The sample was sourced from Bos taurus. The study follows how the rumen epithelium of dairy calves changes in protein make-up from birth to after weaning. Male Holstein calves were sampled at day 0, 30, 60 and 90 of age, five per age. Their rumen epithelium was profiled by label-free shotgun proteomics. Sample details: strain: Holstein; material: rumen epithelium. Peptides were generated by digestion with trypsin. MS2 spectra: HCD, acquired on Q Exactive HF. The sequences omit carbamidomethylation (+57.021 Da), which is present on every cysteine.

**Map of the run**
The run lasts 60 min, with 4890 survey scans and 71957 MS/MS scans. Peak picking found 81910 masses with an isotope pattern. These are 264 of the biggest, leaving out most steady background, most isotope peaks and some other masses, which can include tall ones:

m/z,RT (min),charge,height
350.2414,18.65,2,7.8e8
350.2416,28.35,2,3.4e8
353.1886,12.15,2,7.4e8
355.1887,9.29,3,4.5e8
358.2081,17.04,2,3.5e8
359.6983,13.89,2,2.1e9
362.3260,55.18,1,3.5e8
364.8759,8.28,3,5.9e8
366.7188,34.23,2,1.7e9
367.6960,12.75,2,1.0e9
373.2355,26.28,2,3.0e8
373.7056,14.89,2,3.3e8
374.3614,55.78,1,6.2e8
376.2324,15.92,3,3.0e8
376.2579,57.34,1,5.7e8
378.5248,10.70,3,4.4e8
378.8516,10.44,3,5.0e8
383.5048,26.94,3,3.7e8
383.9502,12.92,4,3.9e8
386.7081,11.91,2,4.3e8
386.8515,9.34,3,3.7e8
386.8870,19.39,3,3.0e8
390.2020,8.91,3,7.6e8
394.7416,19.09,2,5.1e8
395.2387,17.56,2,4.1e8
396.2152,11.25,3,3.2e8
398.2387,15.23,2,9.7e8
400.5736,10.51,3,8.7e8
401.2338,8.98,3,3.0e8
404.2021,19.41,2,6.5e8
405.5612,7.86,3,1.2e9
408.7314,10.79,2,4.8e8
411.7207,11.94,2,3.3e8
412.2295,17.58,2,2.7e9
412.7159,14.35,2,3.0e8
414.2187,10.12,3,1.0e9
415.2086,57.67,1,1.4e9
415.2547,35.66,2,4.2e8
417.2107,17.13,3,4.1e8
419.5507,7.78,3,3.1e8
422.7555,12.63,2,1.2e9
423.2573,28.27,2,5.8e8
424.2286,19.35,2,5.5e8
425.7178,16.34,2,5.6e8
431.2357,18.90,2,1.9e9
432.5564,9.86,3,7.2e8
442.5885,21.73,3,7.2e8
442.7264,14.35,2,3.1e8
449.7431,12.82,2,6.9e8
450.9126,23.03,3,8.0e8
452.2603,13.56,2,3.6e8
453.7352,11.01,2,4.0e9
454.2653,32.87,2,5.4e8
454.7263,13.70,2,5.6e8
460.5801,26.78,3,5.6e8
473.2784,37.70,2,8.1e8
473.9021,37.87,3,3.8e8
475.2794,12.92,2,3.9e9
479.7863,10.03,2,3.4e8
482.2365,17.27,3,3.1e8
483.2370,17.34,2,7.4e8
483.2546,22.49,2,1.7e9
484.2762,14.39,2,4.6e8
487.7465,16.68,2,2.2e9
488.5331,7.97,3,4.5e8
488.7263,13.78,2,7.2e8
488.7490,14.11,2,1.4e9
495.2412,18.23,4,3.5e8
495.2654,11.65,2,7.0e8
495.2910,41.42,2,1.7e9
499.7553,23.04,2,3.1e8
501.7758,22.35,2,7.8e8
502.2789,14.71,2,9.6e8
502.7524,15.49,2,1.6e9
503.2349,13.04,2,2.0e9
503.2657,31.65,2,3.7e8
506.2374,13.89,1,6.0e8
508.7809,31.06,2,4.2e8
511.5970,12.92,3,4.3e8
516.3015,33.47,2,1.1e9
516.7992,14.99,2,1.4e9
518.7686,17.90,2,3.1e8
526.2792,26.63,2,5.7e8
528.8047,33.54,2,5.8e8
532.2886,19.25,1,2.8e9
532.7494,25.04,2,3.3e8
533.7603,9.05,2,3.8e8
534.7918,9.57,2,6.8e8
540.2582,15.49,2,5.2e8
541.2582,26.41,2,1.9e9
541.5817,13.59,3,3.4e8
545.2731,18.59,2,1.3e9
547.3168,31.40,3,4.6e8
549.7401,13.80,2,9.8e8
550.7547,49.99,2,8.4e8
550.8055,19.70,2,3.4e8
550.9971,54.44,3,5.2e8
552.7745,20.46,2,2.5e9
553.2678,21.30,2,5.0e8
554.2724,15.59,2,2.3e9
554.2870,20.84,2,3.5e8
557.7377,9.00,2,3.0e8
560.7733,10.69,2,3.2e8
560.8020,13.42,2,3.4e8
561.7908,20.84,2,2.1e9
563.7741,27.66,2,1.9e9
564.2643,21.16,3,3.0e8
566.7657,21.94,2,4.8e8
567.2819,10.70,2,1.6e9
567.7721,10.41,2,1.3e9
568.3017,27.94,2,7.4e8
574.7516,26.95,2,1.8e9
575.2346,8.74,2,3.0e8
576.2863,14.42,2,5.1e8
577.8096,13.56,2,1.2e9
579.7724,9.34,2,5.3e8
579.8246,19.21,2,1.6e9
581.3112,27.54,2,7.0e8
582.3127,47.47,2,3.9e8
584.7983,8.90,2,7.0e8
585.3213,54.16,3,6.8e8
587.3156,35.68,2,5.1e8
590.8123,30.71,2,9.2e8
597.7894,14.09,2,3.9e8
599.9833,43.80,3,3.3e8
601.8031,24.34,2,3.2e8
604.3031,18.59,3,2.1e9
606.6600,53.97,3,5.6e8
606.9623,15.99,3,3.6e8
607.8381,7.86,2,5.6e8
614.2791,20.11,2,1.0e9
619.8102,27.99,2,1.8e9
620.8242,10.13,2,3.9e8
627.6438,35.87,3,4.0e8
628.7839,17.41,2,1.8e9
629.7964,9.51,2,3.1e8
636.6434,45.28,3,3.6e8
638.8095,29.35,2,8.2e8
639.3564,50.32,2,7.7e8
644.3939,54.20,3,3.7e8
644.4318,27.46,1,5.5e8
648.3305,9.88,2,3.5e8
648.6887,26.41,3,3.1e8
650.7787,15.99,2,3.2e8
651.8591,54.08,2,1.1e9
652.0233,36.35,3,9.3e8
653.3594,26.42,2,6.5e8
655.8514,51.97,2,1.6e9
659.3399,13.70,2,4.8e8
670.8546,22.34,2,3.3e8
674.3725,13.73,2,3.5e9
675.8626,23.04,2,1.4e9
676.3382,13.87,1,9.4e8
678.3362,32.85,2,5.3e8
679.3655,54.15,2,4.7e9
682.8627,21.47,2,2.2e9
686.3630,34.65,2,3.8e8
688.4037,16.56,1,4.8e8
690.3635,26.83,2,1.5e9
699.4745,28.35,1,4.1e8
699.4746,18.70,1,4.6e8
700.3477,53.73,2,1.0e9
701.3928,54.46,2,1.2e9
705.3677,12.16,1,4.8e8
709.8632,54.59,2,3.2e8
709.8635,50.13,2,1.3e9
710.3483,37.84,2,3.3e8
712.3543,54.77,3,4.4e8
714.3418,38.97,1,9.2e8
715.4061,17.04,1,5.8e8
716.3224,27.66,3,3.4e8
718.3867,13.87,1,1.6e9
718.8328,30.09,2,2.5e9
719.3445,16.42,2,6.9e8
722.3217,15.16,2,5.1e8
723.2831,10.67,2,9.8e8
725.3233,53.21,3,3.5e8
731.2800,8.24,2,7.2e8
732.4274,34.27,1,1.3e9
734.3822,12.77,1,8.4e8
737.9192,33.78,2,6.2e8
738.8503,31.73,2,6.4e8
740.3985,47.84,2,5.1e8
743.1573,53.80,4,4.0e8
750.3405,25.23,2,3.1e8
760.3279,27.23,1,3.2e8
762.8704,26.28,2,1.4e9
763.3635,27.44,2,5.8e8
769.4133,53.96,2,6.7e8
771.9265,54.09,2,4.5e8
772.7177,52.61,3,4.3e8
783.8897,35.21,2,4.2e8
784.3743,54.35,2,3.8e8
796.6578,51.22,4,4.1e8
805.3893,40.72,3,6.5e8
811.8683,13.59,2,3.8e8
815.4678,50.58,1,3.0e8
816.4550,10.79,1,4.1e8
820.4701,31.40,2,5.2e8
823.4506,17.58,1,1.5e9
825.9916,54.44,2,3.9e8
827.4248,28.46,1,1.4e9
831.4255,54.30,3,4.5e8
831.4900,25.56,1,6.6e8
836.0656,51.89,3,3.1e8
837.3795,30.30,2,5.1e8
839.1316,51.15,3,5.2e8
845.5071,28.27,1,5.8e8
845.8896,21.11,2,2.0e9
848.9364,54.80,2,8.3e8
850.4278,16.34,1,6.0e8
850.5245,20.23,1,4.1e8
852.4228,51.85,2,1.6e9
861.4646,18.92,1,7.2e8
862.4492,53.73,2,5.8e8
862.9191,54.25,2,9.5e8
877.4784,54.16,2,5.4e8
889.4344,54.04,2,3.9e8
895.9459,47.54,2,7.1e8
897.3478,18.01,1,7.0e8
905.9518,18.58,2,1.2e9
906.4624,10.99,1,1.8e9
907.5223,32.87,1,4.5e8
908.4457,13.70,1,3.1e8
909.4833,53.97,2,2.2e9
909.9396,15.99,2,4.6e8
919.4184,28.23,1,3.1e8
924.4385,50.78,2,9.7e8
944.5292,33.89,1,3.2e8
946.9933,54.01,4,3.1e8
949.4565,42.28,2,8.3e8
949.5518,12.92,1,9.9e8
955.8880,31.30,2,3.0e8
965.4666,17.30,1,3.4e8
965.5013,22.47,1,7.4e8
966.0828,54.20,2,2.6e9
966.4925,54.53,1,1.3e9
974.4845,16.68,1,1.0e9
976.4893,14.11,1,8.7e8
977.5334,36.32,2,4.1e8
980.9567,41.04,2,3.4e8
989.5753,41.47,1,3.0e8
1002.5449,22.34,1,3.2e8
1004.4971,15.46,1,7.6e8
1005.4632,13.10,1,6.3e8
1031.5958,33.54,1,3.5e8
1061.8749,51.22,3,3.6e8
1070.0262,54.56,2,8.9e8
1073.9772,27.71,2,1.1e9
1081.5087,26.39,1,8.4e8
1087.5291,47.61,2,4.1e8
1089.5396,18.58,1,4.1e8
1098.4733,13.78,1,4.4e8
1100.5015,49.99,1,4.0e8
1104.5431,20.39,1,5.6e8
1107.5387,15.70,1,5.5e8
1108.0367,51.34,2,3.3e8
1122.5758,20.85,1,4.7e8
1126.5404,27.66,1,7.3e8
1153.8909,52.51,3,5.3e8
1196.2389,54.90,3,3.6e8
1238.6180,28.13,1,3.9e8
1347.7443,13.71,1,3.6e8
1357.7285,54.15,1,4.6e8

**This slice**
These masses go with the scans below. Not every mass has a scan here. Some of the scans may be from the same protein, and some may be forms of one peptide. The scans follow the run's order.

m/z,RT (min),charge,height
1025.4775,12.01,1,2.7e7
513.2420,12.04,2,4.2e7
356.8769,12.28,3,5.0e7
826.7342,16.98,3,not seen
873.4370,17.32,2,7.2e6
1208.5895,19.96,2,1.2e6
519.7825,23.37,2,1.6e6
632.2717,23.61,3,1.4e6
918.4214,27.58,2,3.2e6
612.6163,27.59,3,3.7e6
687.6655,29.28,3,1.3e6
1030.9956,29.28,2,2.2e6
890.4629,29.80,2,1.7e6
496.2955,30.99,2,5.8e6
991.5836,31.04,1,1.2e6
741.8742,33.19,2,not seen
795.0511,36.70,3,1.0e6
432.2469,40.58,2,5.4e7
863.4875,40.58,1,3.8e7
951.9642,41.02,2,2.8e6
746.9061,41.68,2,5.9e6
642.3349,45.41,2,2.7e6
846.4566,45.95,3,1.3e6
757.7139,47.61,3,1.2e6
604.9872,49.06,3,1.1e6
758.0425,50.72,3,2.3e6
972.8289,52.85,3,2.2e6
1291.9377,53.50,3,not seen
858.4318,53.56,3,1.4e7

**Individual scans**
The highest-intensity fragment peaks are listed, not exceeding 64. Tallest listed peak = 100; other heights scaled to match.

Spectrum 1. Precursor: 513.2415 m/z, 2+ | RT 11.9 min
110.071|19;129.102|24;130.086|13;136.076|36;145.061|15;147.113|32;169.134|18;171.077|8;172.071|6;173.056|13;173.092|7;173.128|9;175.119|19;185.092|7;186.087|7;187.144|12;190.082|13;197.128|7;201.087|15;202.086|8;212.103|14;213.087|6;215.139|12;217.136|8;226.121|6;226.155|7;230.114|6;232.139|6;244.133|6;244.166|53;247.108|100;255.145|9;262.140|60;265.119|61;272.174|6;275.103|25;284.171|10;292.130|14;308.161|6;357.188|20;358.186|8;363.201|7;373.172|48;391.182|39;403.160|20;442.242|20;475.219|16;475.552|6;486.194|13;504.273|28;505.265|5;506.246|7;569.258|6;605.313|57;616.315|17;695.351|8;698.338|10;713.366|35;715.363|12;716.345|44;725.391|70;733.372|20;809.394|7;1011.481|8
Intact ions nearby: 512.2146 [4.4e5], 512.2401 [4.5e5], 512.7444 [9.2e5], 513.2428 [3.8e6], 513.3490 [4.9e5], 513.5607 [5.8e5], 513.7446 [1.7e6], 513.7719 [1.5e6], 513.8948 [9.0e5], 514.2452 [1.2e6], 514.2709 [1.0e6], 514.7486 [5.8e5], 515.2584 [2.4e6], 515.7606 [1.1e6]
Top hit: EYQTIEDK
How sure: 99%
Alternative assignments: none found
Protein: Alpha-1-acid glycoprotein (ORM1, Q3SZR3)
Matched peaks:
147.113,y1 +K
262.140,y2 +D
391.182,y3 +E
605.313,y5 +TI
733.372,y6 +Q
129.102,y1-H2O
130.086,y1-NH3
244.133,y2-H2O
373.172,y3-H2O
715.363,y6-H2O
716.345,y6-NH3
358.186,y6-H2O 2+
275.103,b2-H2O
403.160,b3-H2O
265.119,a2
187.144,internal TI-CO
197.128,internal TI-H2O
212.103,internal QT-H2O
215.139,internal TI
230.114,internal QT
292.130,internal YQ
136.076,immonium Y

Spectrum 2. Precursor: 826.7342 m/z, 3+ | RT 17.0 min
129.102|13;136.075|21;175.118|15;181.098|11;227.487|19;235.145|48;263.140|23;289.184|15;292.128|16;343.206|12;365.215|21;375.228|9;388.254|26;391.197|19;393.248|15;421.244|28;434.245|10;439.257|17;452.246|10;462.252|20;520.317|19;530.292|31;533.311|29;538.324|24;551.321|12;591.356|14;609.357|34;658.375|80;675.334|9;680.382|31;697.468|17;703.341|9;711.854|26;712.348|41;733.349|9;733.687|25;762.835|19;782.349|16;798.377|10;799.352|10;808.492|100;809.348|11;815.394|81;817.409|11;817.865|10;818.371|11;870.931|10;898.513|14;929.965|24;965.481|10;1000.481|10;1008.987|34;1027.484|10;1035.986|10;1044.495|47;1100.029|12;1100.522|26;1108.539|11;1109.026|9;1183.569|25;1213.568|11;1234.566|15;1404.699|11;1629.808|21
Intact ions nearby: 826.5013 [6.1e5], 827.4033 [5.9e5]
Top hit: VYQASATQPQGLKEESCAPASQK
How sure: 90%
Alternative assignments: none found
Protein: A-kinase anchoring protein 1 (AKAP1, E1BMU6)
Matched peaks:
530.292,y5
1234.566,y11
1404.699,y13 +GL
1629.808,y15 +PQ
815.394,y15 2+
929.965,y17 2+ +TQ
965.481,y18 2+ +A
1008.987,y19 2+ +S
1044.495,y20 2+ +A
1108.539,y21 2+ +Q
263.140,b2 +VY
391.197,b3 +Q
129.102,y1-H2O
870.931,y16-NH3 2+
1000.481,y19-NH3 2+
1035.986,y20-NH3 2+
1100.029,y21-NH3 2+
703.341,b7-H2O
235.145,a2
136.075,immonium Y
1100.522,y21-NH3 2+ isotope

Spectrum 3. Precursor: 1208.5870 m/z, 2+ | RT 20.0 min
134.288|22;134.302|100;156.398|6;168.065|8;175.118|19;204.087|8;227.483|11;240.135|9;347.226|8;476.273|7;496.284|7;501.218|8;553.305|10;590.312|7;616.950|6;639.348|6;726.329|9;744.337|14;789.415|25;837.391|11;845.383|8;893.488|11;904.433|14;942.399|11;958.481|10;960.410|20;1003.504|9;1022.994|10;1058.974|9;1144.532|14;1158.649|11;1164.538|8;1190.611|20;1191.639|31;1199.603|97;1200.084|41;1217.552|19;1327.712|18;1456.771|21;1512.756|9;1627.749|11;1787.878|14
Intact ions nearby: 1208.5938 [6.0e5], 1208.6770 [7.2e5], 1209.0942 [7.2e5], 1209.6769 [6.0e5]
Top hit: EELEKDTDEKPVVDAQNEVTK
How sure: 99%
Alternative assignments: none found
Protein: LRR binding FLII interacting protein 1 (LRRFIP1, A0A3Q1LK06)
Matched peaks:
347.226,y3 +VTK
476.273,y4 +E
590.312,y5 +N
789.415,y7 +AQ
904.433,y8 +D
1003.504,y9 +V
1327.712,y12 +KPV
1456.771,y13 +E
1787.878,y16 +DTD
958.481,y17 2+ +K
1022.994,y18 2+ +E
501.218,b4
744.337,b6 +KD
845.383,b7 +T
960.410,b8 +D
1217.552,b10 +EK
1512.756,b13 +PVV
1627.749,b14 +D
726.329,b6-H2O
942.399,b8-H2O
1199.603,precursor-H2O 2+
1200.084,precursor-NH3 2+

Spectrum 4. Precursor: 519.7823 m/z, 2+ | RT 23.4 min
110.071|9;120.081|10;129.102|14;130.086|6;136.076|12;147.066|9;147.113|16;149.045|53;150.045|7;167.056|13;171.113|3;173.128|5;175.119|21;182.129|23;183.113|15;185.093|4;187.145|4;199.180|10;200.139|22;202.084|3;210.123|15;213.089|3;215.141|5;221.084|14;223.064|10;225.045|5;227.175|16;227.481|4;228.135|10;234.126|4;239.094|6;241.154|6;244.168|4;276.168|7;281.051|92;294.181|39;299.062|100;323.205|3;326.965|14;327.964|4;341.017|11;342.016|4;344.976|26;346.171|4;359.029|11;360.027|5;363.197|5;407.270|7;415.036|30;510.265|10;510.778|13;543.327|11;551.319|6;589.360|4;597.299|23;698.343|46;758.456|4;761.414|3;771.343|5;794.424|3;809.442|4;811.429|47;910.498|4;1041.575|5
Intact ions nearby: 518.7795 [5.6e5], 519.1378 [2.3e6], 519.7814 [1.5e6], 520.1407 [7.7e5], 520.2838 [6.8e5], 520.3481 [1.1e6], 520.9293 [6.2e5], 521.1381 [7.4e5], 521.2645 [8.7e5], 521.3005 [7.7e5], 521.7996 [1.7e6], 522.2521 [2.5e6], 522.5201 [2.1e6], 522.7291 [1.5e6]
Top hit: QVITSFSTR
How sure: 99%
Alternative assignments: none found
Protein: Nidogen-1 (NID1, A6QNS6)
Matched peaks:
175.119,y1 +R
276.168,y2 +T
363.197,y3 +S
510.265,y4 +F
597.299,y5 +S
698.343,y6 +T
811.429,y7 +I
910.498,y8 +V
228.135,b2 +QV
346.171,y3-NH3
210.123,b2-H2O
323.205,b3-H2O
200.139,a2
510.778,precursor-H2O 2+
120.081,immonium F

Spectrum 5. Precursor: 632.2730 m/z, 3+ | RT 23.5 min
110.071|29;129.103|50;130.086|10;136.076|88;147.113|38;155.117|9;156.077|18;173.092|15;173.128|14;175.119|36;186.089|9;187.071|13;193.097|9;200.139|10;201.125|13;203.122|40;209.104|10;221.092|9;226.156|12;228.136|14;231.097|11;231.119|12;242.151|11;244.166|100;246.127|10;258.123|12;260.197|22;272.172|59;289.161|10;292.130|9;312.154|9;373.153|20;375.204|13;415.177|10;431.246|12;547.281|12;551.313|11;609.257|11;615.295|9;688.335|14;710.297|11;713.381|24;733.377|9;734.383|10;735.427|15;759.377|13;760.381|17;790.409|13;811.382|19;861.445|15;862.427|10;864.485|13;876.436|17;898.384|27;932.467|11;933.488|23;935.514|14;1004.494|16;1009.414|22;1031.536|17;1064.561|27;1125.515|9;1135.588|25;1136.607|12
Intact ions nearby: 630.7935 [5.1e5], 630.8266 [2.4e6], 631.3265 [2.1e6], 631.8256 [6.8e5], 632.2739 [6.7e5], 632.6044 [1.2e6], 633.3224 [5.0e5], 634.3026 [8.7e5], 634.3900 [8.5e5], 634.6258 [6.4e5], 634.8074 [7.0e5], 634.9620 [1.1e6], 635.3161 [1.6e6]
Top hit: YGDGEFTVQSTTGHCVH
How sure: 90%
Alternative assignments: none found
Protein: Heterogeneous nuclear ribonucleoprotein F (HNRNPF, Q5E9J1)
Matched peaks:
156.077,y1 +H
415.177,y3 +CV
609.257,y5 +GH
710.297,y6 +T
898.384,y8 +ST
1125.515,y10 +VQ
221.092,b2 +YG
1009.414,y9-NH3
193.097,a2
110.071,immonium H
136.076,immonium Y

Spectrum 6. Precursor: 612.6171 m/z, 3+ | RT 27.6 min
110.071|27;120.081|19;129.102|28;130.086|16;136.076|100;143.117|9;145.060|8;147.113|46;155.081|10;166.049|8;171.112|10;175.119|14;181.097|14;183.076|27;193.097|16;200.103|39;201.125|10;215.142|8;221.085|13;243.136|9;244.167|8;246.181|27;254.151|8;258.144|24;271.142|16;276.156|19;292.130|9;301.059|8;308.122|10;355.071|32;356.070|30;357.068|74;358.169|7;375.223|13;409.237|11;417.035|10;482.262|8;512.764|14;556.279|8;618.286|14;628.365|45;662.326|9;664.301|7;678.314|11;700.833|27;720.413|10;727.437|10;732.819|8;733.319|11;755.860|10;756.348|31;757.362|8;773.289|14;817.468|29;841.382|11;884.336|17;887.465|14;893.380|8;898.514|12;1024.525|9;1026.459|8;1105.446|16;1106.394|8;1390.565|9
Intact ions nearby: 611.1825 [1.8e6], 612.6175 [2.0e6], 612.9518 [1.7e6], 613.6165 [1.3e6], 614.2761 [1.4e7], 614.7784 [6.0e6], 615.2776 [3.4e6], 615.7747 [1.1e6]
Top hit: SGYQGDGFHCVPGVVEK
How sure: 99%
Alternative assignments: none found
Protein: Nidogen-1 (NID1, A6QNS6)
Matched peaks:
147.113,y1 +K
276.156,y2 +E
375.223,y3 +V
628.365,y6 +PGV
727.437,y7 +V
887.465,y8 +C
1024.525,y9 +H
512.764,y9 2+
700.833,y13 2+
145.060,b2 +SG
308.122,b3 +Y
129.102,y1-H2O
130.086,y1-NH3
258.144,y2-H2O
755.860,y14-H2O 2+
756.348,y14-NH3 2+
254.151,internal VPG
482.262,internal PGVVE
110.071,immonium H
120.081,immonium F
136.076,immonium Y

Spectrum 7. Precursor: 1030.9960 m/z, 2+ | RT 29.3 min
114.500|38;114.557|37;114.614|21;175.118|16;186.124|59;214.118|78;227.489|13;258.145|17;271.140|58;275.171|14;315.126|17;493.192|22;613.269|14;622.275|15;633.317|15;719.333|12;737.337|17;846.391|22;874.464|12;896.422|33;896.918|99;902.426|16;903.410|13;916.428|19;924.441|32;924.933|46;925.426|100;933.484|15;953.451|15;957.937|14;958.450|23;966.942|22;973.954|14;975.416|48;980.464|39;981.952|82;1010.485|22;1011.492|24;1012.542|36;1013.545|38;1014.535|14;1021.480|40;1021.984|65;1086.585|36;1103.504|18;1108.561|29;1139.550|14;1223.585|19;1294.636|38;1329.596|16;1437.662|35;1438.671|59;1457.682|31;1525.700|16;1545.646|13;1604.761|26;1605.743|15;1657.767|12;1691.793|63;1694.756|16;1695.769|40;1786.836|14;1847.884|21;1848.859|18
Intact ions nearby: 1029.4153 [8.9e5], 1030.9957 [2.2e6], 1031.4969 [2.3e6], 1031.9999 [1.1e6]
Top hit: NVGVSFYADKPEVTQEQK + a sodium ion in place of a proton (+21.982 Da) (site open)
How sure: 90%
Alternative assignments: none found
Protein: Alpha-1-acid glycoprotein (ORM1, Q3SZR3)
Matched peaks:
275.171,y2 +QK
633.317,y5 +TQE
980.464,y8 +PE(na)V
1108.561,y9 +K
1223.585,y10 +D
1294.636,y11 +A
1457.682,y12 +Y
1604.761,y13 +F
1691.793,y14 +S
846.391,y14 2+
1847.884,y16 +GV
924.441,y16 2+
214.118,b2 +NV
271.140,b3 +G
953.451,b9
1329.596,b12 +KPE(na)
1657.767,b15 +VTQ
1786.836,b16 +E
957.937,b17 2+ +Q
258.145,y2-NH3
186.124,a2
1021.984,precursor-H2O 2+

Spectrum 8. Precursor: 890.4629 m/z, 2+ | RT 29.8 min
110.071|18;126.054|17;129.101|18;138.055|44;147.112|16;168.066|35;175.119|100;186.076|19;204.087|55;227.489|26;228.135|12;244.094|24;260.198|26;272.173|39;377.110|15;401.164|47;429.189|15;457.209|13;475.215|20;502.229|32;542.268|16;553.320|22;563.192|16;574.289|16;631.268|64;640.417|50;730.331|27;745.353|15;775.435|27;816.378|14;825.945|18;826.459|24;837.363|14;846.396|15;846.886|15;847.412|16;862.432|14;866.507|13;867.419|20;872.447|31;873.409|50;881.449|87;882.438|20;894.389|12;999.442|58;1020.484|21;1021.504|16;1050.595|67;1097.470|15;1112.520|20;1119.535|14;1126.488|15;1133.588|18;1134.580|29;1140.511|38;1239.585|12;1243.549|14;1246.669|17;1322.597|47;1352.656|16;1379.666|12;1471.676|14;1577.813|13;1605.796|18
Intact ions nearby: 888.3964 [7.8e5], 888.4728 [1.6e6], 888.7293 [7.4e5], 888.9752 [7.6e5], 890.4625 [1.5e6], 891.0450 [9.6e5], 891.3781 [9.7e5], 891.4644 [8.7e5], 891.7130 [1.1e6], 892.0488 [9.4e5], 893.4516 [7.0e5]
Top hit: ELCGGGRPSPEPAALLR
How sure: 90%
Alternative assignments: none found
Protein: A-kinase anchoring protein 1 (AKAP1, E1BMU6)
Matched peaks:
175.119,y1 +R
640.417,y6
866.507,y8 +PE
1050.595,y10 +PS
825.945,y16 2+
730.331,b7
1140.511,b11
1605.796,b16
1246.669,y12-NH3
1112.520,a11
1577.813,a16
881.449,precursor-H2O 2+

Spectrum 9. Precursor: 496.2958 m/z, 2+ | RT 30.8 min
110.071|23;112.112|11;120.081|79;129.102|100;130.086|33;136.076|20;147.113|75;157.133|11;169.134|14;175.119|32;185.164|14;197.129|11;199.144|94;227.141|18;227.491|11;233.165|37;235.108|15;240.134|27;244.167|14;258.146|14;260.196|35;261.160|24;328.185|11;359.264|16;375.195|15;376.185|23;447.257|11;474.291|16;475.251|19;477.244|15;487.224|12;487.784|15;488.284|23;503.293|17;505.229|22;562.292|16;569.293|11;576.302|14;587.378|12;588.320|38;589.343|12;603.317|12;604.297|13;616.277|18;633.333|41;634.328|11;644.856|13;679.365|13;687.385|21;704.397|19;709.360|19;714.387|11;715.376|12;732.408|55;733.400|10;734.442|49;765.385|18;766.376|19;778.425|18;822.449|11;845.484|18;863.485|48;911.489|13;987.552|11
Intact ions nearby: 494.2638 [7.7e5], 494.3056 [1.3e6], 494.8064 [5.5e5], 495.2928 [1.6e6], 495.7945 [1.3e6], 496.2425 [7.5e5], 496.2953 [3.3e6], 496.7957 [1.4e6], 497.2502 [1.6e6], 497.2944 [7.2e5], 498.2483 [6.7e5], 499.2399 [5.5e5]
Top hit: KEFLDVIK
How sure: 99%
Alternative assignments: none found
Protein: Alpha-1-acid glycoprotein (ORM1, Q3SZR3)
Matched peaks:
147.113,y1 +K
260.196,y2 +I
359.264,y3 +V
474.291,y4 +D
587.378,y5 +L
734.442,y6 +F
863.485,y7 +E
258.146,b2 +KE
633.333,b5 +FLD
845.484,b7 +VI
129.102,y1-H2O
130.086,y1-NH3
240.134,b2-H2O
714.387,b6-H2O
715.376,b6-NH3
487.784,precursor-NH3 2+
328.185,internal LDV
376.185,internal FLD
475.251,internal FLDV
505.229,internal EFLD
120.081,immonium F

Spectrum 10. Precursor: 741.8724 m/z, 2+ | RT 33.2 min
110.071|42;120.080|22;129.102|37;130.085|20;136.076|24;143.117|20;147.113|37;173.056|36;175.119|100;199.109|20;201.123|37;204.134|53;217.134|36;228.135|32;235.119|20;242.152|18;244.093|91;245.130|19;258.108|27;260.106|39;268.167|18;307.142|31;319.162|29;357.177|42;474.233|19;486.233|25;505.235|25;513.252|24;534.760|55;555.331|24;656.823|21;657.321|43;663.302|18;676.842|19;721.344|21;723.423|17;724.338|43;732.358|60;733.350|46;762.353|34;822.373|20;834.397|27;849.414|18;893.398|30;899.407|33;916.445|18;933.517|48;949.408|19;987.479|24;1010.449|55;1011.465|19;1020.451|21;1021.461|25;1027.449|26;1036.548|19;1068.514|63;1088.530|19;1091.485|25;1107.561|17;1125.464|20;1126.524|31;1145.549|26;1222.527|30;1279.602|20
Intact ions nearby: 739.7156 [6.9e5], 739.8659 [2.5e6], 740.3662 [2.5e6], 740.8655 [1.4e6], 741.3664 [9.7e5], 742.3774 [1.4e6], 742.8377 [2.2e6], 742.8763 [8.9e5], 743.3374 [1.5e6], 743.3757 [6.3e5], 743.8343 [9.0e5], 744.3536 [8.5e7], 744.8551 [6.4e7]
Top hit: GLPFPHEAVEVCK
How sure: 99%
Alternative assignments: none found
Protein: A-kinase anchoring protein 1 (AKAP1, E1BMU6)
Matched peaks:
147.113,y1 +K
307.142,y2 +C
834.397,y7
486.233,y8 2+ +H
1068.514,y9 +P
534.760,y9 2+
656.823,y11 2+ +PF
268.167,b3 +GLP
849.414,b8
129.102,y1-H2O
130.085,y1-NH3
143.117,a2
733.350,precursor-NH3 2+
110.071,immonium H
120.080,immonium F

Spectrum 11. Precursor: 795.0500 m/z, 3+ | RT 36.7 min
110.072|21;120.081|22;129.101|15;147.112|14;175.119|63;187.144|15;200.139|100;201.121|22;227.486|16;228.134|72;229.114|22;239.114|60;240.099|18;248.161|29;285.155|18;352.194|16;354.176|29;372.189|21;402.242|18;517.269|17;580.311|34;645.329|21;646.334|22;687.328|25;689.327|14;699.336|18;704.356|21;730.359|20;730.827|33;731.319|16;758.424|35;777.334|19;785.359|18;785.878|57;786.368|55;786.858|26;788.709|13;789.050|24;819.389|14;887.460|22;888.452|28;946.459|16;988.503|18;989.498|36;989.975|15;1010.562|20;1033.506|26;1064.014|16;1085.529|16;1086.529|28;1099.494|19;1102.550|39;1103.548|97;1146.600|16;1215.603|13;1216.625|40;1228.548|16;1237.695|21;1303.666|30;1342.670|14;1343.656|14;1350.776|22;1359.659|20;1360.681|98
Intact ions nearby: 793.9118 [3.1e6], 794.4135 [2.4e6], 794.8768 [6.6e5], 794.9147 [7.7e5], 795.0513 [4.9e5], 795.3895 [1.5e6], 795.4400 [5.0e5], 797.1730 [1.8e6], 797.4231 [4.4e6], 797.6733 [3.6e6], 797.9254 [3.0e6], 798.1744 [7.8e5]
Top hit: QQFSGIDEHGHLTIDTELEGR with an M+1 precursor
How sure: 90%
Alternative assignments: none found
Protein: Nidogen-1 (NID1, A6QNS6)
Matched peaks:
175.119,y1 +R
704.356,y6
819.389,y7 +D
1033.506,y9 +TI
1146.600,y10 +L
946.459,y17 2+
989.975,y18 2+ +S
687.328,y6-NH3
239.114,b2-H2O
240.099,b2-NH3
788.709,precursor-H2O 3+
110.072,immonium H
120.081,immonium F

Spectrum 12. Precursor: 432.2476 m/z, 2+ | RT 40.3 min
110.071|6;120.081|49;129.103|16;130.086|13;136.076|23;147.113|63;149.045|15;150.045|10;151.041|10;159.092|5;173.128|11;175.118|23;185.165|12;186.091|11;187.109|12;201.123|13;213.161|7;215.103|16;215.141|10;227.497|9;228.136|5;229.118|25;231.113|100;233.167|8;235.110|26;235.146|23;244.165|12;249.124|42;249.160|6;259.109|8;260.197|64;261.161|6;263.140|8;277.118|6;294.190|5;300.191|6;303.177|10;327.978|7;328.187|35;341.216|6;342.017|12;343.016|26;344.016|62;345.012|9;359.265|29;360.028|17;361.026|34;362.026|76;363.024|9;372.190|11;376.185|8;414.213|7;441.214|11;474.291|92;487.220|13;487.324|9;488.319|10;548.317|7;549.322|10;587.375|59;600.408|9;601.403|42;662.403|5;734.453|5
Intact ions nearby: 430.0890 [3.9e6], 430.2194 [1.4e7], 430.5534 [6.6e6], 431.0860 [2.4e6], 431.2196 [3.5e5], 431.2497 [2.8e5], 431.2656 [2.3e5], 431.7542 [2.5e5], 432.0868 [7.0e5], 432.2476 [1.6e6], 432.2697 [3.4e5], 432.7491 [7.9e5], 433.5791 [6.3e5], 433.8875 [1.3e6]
Compared with scan 9, this peptide measures about 128.10 Da lighter. Shared peaks include scan 9's y1, y2, y3, y4 and y5.
Top hit: EFLDVIK
How sure: 99%
Alternative assignments: none found
Protein: Alpha-1-acid glycoprotein (ORM1, Q3SZR3)
Matched peaks:
147.113,y1 +K
260.197,y2 +I
359.265,y3 +V
474.291,y4 +D
587.375,y5 +L
294.190,y5 2+
277.118,b2 +EF
129.103,y1-H2O
130.086,y1-NH3
259.109,b2-H2O
372.190,b3-H2O
487.220,b4-H2O
249.124,a2
328.187,internal LDV
376.185,internal FLD
120.081,immonium F

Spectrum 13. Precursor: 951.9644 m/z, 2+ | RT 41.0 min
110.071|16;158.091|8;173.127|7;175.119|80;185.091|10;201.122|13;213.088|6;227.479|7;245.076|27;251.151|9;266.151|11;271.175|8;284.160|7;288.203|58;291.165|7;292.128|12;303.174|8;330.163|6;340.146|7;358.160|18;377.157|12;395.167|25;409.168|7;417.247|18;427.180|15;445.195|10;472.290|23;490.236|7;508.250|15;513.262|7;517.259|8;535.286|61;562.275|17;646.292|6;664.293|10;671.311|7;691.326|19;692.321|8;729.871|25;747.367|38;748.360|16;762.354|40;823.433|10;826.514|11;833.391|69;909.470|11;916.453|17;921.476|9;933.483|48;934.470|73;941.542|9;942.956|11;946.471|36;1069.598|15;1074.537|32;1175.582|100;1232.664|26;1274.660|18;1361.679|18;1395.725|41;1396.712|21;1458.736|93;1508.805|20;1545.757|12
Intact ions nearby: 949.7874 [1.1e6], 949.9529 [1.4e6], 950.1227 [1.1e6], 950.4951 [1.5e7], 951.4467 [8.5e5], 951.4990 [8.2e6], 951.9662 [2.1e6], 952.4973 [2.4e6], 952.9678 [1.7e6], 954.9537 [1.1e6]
Top hit: EDLSPSVTQLAAECVQR
How sure: 99%
Alternative assignments: none found
Protein: Nidogen-1 (NID1, A6QNS6)
Matched peaks:
175.119,y1 +R
303.174,y2 +Q
562.275,y4 +CV
762.354,y6 +AE
833.391,y7 +A
946.471,y8 +L
1074.537,y9 +Q
1175.582,y10 +T
1274.660,y11 +V
1361.679,y12 +S
1458.736,y13 +P
729.871,y13 2+
1545.757,y14 +S
245.076,b2 +ED
358.160,b3 +L
445.195,b4 +S
158.091,y1-NH3
340.146,b3-H2O
427.180,b4-H2O
330.163,a3
942.956,precursor-H2O 2+
173.127,internal LS-CO
185.091,internal SP
201.122,internal LS
266.151,internal PSV-H2O
284.160,internal PSV
513.262,internal PSVTQ

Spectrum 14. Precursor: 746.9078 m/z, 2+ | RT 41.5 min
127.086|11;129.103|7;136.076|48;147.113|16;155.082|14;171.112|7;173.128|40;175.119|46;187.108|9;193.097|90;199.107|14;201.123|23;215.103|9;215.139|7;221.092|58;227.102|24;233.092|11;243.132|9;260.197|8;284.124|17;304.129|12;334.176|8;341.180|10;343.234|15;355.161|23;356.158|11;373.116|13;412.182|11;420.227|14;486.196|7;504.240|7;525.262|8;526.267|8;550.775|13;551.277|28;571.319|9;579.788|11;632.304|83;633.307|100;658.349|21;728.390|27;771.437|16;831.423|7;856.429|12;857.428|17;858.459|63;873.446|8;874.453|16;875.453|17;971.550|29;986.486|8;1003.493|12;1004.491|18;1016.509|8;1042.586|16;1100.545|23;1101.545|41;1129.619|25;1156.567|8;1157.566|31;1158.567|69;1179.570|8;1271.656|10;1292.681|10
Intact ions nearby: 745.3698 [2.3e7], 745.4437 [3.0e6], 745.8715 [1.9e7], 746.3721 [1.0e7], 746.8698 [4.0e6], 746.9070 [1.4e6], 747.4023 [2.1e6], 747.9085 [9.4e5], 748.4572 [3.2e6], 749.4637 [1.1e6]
Top hit: SLYSAISLSNNPVK
How sure: 99%
Alternative assignments: none found
Protein: Asporin (ASPN, Q3ZBN5)
Matched peaks:
147.113,y1 +K
343.234,y3 +PV
571.319,y5 +NN
658.349,y6 +S
771.437,y7 +L
858.459,y8 +S
971.550,y9 +I
1042.586,y10 +A
1129.619,y11 +S
1292.681,y12 +Y
201.123,b2 +SL
129.103,y1-H2O
504.240,b5-H2O
173.128,a2
136.076,immonium Y
Probably mixed in: GYLGPEQLPDCLK [z=2] - b2 221.092, y2 260.197, b3 334.176, y3 420.227, y5 632.304, y7 873.446, y10 1156.567

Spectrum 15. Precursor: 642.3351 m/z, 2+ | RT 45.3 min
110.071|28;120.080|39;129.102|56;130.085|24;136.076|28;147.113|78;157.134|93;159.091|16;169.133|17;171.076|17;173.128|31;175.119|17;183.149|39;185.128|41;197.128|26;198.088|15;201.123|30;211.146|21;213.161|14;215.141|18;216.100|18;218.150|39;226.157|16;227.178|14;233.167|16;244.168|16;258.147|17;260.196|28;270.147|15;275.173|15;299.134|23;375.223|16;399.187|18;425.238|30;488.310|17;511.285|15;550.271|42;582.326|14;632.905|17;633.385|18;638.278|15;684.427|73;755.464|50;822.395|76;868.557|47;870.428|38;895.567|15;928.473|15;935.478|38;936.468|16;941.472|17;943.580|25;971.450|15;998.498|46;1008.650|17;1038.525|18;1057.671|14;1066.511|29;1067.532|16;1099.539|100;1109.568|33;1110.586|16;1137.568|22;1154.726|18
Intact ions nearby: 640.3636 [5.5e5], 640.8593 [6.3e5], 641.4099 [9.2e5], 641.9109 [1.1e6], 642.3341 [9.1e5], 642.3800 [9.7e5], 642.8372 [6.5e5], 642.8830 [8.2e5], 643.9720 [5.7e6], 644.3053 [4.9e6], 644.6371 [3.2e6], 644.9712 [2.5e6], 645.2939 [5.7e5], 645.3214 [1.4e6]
Top hit: AITGASLADIMAK with a sodium ion in place of a proton (+21.982 Da); the site is not settled
How sure: 90%
Alternative assignments: none found
Protein: Large ribosomal subunit protein eL24 (RPL24, Q862I1)
Matched peaks:
147.113,y1 +K
218.150,y2 +A
870.428,y8
941.472,y9 +A
998.498,y10 +G
1099.539,y11 +T
550.271,y11 2+
185.128,b2 +AI
822.395,b9
935.478,b10 +I
1066.511,b11 +M
1137.568,b12 +A
129.102,y1-H2O
130.085,y1-NH3
201.123,y2-NH3
157.134,a2
1038.525,a11
1109.568,a12
198.088,internal GAS-H2O
216.100,internal GAS

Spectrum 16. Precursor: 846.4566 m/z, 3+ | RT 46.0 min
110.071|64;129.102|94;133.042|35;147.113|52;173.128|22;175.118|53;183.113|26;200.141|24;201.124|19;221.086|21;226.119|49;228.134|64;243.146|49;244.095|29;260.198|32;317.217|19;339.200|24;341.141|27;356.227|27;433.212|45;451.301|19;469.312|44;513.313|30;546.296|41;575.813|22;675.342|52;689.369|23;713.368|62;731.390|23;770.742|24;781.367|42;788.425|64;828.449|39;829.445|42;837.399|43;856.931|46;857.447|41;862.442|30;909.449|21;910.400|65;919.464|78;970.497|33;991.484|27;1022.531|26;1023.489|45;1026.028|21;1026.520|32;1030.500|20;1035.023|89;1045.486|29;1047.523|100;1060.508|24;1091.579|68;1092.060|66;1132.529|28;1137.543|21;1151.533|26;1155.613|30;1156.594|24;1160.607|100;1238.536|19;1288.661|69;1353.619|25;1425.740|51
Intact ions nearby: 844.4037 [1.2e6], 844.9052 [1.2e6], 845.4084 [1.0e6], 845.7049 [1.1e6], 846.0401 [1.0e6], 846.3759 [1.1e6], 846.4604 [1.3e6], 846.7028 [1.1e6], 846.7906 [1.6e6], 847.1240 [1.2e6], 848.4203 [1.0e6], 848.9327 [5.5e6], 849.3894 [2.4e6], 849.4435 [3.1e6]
Top hit: INKIENISSLHQLQMLELGSNR
How sure: 99%
Alternative assignments: none found
Protein: Protein phosphatase 1 regulatory subunit 7 (PPP1R7, Q3T0W4)
Matched peaks:
175.118,y1 +R
433.212,y4 +GSN
546.296,y5 +L
675.342,y6 +E
788.425,y7 +L
919.464,y8 +M
1047.523,y9 +Q
1160.607,y10 +L
1288.661,y11 +Q
1425.740,y12 +H
713.368,y12 2+
856.931,y15 2+ +SSL
970.497,y17 2+ +NI
1035.023,y18 2+ +E
1091.579,y19 2+ +I
1155.613,y20 2+ +K
770.742,y20 3+
228.134,b2 +IN
356.227,b3 +K
469.312,b4 +I
689.369,b12 2+
1030.500,y9-NH3
1026.028,y18-H2O 2+
1026.520,y18-NH3 2+
339.200,b3-NH3
451.301,b4-H2O
200.141,a2
173.128,internal IS-CO
183.113,internal IS-H2O
201.124,internal IS
243.146,internal NK
244.095,internal EN
110.071,immonium H

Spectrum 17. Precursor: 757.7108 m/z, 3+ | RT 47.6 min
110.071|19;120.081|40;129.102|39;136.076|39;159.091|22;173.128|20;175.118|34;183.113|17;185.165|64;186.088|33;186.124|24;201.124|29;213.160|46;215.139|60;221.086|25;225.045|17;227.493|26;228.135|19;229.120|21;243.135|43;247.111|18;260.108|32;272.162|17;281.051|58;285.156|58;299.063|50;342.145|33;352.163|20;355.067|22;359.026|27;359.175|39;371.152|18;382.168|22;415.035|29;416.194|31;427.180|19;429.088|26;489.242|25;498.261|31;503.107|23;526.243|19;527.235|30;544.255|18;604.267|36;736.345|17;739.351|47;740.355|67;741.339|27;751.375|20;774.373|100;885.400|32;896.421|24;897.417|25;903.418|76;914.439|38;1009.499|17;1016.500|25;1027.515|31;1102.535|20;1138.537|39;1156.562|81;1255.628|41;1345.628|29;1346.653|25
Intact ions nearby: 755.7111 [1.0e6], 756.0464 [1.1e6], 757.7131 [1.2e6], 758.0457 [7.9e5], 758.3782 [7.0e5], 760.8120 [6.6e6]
Top hit: ELYLSHNGIEVIEGLDNNNK
How sure: 99%
Alternative assignments: none found
Protein: Protein phosphatase 1 regulatory subunit 7 (PPP1R7, Q3T0W4)
Matched peaks:
489.242,y4
604.267,y5 +D
359.175,y6 2+ +L
774.373,y7 +G
903.418,y8 +E
1016.500,y9 +I
243.135,b2 +EL
914.439,b8
1027.515,b9 +I
1156.562,b10 +E
1255.628,b11 +V
129.102,y1-H2O
885.400,y8-H2O
896.421,b8-H2O
897.417,b8-NH3
1009.499,b9-H2O
1138.537,b10-H2O
215.139,a2
285.156,internal NGI
110.071,immonium H
136.076,immonium Y

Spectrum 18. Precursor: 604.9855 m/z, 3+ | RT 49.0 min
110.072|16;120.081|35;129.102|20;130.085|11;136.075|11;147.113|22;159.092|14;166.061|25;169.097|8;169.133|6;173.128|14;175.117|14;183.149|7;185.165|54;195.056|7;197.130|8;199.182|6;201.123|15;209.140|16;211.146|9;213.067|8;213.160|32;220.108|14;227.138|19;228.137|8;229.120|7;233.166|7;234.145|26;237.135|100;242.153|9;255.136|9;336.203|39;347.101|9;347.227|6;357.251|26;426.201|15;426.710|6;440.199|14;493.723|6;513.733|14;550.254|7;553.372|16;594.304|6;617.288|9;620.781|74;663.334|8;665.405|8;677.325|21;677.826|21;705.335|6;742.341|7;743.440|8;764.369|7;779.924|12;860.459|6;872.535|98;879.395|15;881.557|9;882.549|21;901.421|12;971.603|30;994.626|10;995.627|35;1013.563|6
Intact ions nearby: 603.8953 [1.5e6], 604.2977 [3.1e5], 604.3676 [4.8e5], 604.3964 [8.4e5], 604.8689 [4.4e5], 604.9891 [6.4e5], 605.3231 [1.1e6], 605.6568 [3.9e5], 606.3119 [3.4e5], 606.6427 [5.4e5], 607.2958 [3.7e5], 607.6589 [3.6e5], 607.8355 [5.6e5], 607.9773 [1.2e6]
Top hit: (+26)-VESDREHFVDLLLSK
How sure: 85%
Alternative assignments: something else 15%
Protein: Alpha-1-acid glycoprotein (ORM1, Q3SZR3)
Matched peaks:
147.113,y1 +K
234.145,y2 +S
347.227,y3 +L
779.924,y13 2+
255.136,b2 +(+26)-VE
742.341,b6
879.395,b7 +H
440.199,b7 2+
513.733,b8 2+ +F
620.781,b10 2+ +VD
677.325,b11 2+ +L
129.102,y1-H2O
130.085,y1-NH3
336.203,y6-NH3 2+
227.138,a2
110.072,immonium H
120.081,immonium F
677.826,b11 2+ isotope

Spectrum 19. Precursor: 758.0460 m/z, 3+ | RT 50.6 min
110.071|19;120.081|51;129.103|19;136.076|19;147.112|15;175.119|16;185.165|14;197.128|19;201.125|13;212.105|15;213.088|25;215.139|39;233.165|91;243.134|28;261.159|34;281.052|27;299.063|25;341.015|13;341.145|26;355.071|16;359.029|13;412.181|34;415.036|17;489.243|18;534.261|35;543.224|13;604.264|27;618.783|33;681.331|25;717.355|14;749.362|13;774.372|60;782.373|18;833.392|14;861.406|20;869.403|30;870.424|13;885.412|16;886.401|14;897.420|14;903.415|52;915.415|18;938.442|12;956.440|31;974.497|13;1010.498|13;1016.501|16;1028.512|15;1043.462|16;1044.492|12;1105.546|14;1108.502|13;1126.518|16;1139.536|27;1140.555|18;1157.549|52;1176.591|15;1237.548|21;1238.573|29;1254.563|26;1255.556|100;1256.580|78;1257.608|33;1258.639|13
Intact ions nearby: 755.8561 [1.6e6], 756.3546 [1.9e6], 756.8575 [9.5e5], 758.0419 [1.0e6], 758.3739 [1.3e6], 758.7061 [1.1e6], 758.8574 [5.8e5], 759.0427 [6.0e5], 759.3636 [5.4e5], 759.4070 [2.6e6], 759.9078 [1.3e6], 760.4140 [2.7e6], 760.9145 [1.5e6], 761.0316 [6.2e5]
Against scan 17, the neutral mass is about 1.01 Da heavier. Recurring here: that scan's b2, y4, y5, y7, y8 and y9. Moved by the same mass: scan 17's b9 to 1028.512, b10 to 1157.549.
Top hit: ELYLSHN(deam)GIEVIEGLDNNNK
How sure: 90%
Alternative assignments: none found
Protein: Protein phosphatase 1 regulatory subunit 7 (PPP1R7, Q3T0W4)
Matched peaks:
147.112,y1 +K
261.159,y2 +N
489.243,y4 +NN
604.264,y5 +D
717.355,y6 +L
774.372,y7 +G
903.415,y8 +E
1016.501,y9 +I
243.134,b2 +EL
915.415,b8
1028.512,b9 +I
1157.549,b10 +E
129.103,y1-H2O
885.412,y8-H2O
886.401,y8-NH3
897.420,b8-H2O
1010.498,b9-H2O
1139.536,b10-H2O
215.139,a2
110.071,immonium H
136.076,immonium Y

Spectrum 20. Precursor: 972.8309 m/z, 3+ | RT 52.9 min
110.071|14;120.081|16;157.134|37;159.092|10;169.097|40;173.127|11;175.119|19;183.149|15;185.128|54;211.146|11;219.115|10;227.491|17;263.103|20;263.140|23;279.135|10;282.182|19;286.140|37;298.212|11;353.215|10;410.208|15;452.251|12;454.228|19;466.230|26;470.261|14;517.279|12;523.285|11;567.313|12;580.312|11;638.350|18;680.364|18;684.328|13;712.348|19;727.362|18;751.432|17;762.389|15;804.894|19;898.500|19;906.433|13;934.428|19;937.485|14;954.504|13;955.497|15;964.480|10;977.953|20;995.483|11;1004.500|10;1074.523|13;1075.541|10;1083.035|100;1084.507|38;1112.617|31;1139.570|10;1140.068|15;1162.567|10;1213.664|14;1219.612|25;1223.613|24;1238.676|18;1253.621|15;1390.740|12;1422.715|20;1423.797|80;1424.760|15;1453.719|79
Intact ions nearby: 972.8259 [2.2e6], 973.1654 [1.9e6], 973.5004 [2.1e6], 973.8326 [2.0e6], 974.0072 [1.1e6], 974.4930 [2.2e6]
Top hit: ALLGDPALPLSGPMEPHGSALESLQCVR with an M+1 precursor
How sure: 99%
Alternative assignments: none found
Protein: Histone deacetylase 10 (HDAC10, G5E5E4)
Matched peaks:
175.119,y1 +R
762.389,y6
1075.541,y9 +ALE
1219.612,y11 +GS
1453.719,y13 +PH
727.362,y13 2+
934.428,y17 2+
977.953,y18 2+ +S
1083.035,y20 2+ +PL
1139.570,y21 2+ +L
1223.613,y23 2+ +PA
1422.715,y27 2+
185.128,b2 +AL
298.212,b3 +L
470.261,b5 +GD
567.313,b6 +P
638.350,b7 +A
751.432,b8 +L
1074.523,y20-NH3 2+
452.251,b5-H2O
157.134,a2
169.097,internal PA
183.149,internal LP-CO
211.146,internal LP
282.182,internal PAL
286.140,internal LGD
110.071,immonium H
1140.068,y21 2+ isotope

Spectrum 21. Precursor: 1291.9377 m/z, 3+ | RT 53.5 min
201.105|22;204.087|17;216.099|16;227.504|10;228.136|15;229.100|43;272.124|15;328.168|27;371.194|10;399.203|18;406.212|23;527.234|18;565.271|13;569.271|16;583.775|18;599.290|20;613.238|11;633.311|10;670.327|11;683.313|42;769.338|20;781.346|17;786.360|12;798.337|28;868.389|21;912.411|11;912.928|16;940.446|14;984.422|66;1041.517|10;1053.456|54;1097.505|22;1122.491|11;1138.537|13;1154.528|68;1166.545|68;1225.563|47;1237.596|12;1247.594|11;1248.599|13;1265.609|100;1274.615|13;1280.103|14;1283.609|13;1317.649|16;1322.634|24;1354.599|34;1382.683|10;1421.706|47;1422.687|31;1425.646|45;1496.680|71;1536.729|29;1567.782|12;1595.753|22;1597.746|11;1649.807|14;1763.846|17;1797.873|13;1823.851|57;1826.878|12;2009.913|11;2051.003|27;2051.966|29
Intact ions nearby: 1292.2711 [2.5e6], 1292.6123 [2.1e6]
Top hit: VQAEHSESGQLVGVDLNTGEPMVAAEAGIWDNYCVK
How sure: 99%
Alternative assignments: none found
Protein: T-complex protein 1 subunit zeta (CCT6A, Q3MHL7)
Matched peaks:
406.212,y3 +CVK
569.271,y4 +Y
683.313,y5 +N
798.337,y6 +D
984.422,y7 +W
1097.505,y8 +I
1154.528,y9 +G
1225.563,y10 +A
1354.599,y11 +E
1425.646,y12 +A
1496.680,y13 +A
1595.753,y14 +V
1823.851,y16 +PM
2009.913,y18 +GE
228.136,b2 +VQ
565.271,b5 +AEH
781.346,b7 +SE
868.389,b8 +S
1053.456,b10 +GQ
527.234,b10 2+
1166.545,b11 +L
583.775,b11 2+
1265.609,b12 +V
633.311,b12 2+
1322.634,b13 +G
1421.706,b14 +V
1536.729,b15 +D
1649.807,b16 +L
1763.846,b17 +N
1247.594,b12-H2O
201.105,internal PM-CO
216.099,internal NT
229.100,internal PM
272.124,internal GVD
328.168,internal PMV
371.194,internal VGVD
399.203,internal PMVA
1248.599,b12-H2O isotope

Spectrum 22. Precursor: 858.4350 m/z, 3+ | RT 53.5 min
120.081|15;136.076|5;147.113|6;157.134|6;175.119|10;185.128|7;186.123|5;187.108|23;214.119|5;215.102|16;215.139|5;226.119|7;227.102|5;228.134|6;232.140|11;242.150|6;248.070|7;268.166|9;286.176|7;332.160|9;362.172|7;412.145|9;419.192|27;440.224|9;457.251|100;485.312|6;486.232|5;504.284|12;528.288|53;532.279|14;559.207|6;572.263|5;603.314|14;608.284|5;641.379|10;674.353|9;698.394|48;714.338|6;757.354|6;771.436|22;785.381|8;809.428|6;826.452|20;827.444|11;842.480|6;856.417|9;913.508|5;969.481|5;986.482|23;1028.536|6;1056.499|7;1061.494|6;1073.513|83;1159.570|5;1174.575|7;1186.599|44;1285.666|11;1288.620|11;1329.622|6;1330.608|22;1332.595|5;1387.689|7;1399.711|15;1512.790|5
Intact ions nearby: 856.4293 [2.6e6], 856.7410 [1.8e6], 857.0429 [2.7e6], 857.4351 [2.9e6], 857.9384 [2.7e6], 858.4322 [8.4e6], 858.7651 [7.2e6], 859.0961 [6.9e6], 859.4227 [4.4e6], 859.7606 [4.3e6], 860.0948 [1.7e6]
Top hit: DVFGLAAGSDQLNVISCQGLAPQGR
How sure: 99%
Alternative assignments: none found
Protein: Collagen alpha-1(VI) chain (COL6A1, E1BI98)
Matched peaks:
175.119,y1 +R
232.140,y2 +G
457.251,y4 +PQ
528.288,y5 +A
641.379,y6 +L
698.394,y7 +G
826.452,y8 +Q
986.482,y9 +C
1073.513,y10 +S
1186.599,y11 +I
1285.666,y12 +V
1399.711,y13 +N
1512.790,y14 +L
215.102,b2 +DV
362.172,b3 +F
419.192,b4 +G
532.279,b5 +L
603.314,b6 +A
674.353,b7 +A
1061.494,b11
1174.575,b12 +L
1288.620,b13 +N
1387.689,b14 +V
440.224,y4-NH3
809.428,y8-NH3
1056.499,y10-NH3
187.108,a2
504.284,a5
157.134,internal LA-CO
185.128,internal LA
186.123,internal NV-CO
214.119,internal NV
226.119,internal PQ
228.134,internal LN
242.150,internal QL
248.070,internal SC
120.081,immonium F

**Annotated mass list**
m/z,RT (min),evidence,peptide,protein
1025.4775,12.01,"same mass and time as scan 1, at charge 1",EYQTIEDK,ORM1
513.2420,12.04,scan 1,EYQTIEDK,ORM1
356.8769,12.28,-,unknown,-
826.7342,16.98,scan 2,VYQASATQPQGLKEESCAPASQK,AKAP1
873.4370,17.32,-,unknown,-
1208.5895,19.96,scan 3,EELEKDTDEKPVVDAQNEVTK,LRRFIP1
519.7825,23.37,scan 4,QVITSFSTR,NID1
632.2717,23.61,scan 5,YGDGEFTVQSTTGHCVH,HNRNPF
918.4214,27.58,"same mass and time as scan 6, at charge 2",SGYQGDGFHCVPGVVEK,NID1
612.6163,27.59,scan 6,SGYQGDGFHCVPGVVEK,NID1
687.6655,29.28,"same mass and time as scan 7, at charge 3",NVGVSFYADKPEVTQEQK + a sodium ion in place of a proton (+21.982 Da) (site open),ORM1
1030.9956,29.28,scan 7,"NVGVSFYADKPEVTQEQK and a sodium ion in place of a proton (+21.982 Da), position not fixed by the fragments",ORM1
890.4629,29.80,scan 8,ELCGGGRPSPEPAALLR,AKAP1
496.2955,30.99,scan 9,KEFLDVIK,ORM1
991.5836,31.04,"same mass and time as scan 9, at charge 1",KEFLDVIK,ORM1
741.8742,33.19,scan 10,GLPFPHEAVEVCK,AKAP1
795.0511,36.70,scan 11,QQFSGIDEHGHLTIDTELEGR with an M+1 precursor,NID1
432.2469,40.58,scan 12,EFLDVIK,ORM1
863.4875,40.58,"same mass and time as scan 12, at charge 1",EFLDVIK,ORM1
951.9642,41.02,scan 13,EDLSPSVTQLAAECVQR,NID1
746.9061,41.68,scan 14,SLYSAISLSNNPVK,ASPN
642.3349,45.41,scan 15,AITGASLADIMAK with a sodium ion in place of a proton (+21.982 Da); the site is not settled,RPL24
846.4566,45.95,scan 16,INKIENISSLHQLQMLELGSNR,PPP1R7
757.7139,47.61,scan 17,ELYLSHNGIEVIEGLDNNNK,PPP1R7
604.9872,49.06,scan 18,(+26)-VESDREHFVDLLLSK,ORM1
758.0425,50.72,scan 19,ELYLSHN(deam)GIEVIEGLDNNNK,PPP1R7
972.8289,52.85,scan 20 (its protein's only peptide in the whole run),ALLGDPALPLSGPMEPHGSALESLQCVR with an M+1 precursor,HDAC10 (rests on one peptide)
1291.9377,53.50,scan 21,VQAEHSESGQLVGVDLNTGEPMVAAEAGIWDNYCVK,CCT6A
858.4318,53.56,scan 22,DVFGLAAGSDQLNVISCQGLAPQGR,COL6A1

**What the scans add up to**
- Scans 1, 7, 9, 12 and 18: 5 peptides of Alpha-1-acid glycoprotein (ORM1, Q3SZR3). These scans cover residues 83-90, 110-124 and 140-165 of its 202 residues.
- Scans 2, 8 and 10: 3 peptides of A-kinase anchoring protein 1 (AKAP1, E1BMU6). These scans cover residues 74-90, 143-155 and 311-333 of its 843 residues.
- Scans 4, 6, 11 and 13: 4 peptides of Nidogen-1 (NID1, A6QNS6). These scans cover residues 124-140, 532-552, 576-584 and 827-843 of its 1241 residues.
- Scans 16, 17 and 19: 2 peptides of Protein phosphatase 1 regulatory subunit 7 (PPP1R7, Q3T0W4). These scans cover residues 176-197 and 256-275 of its 360 residues.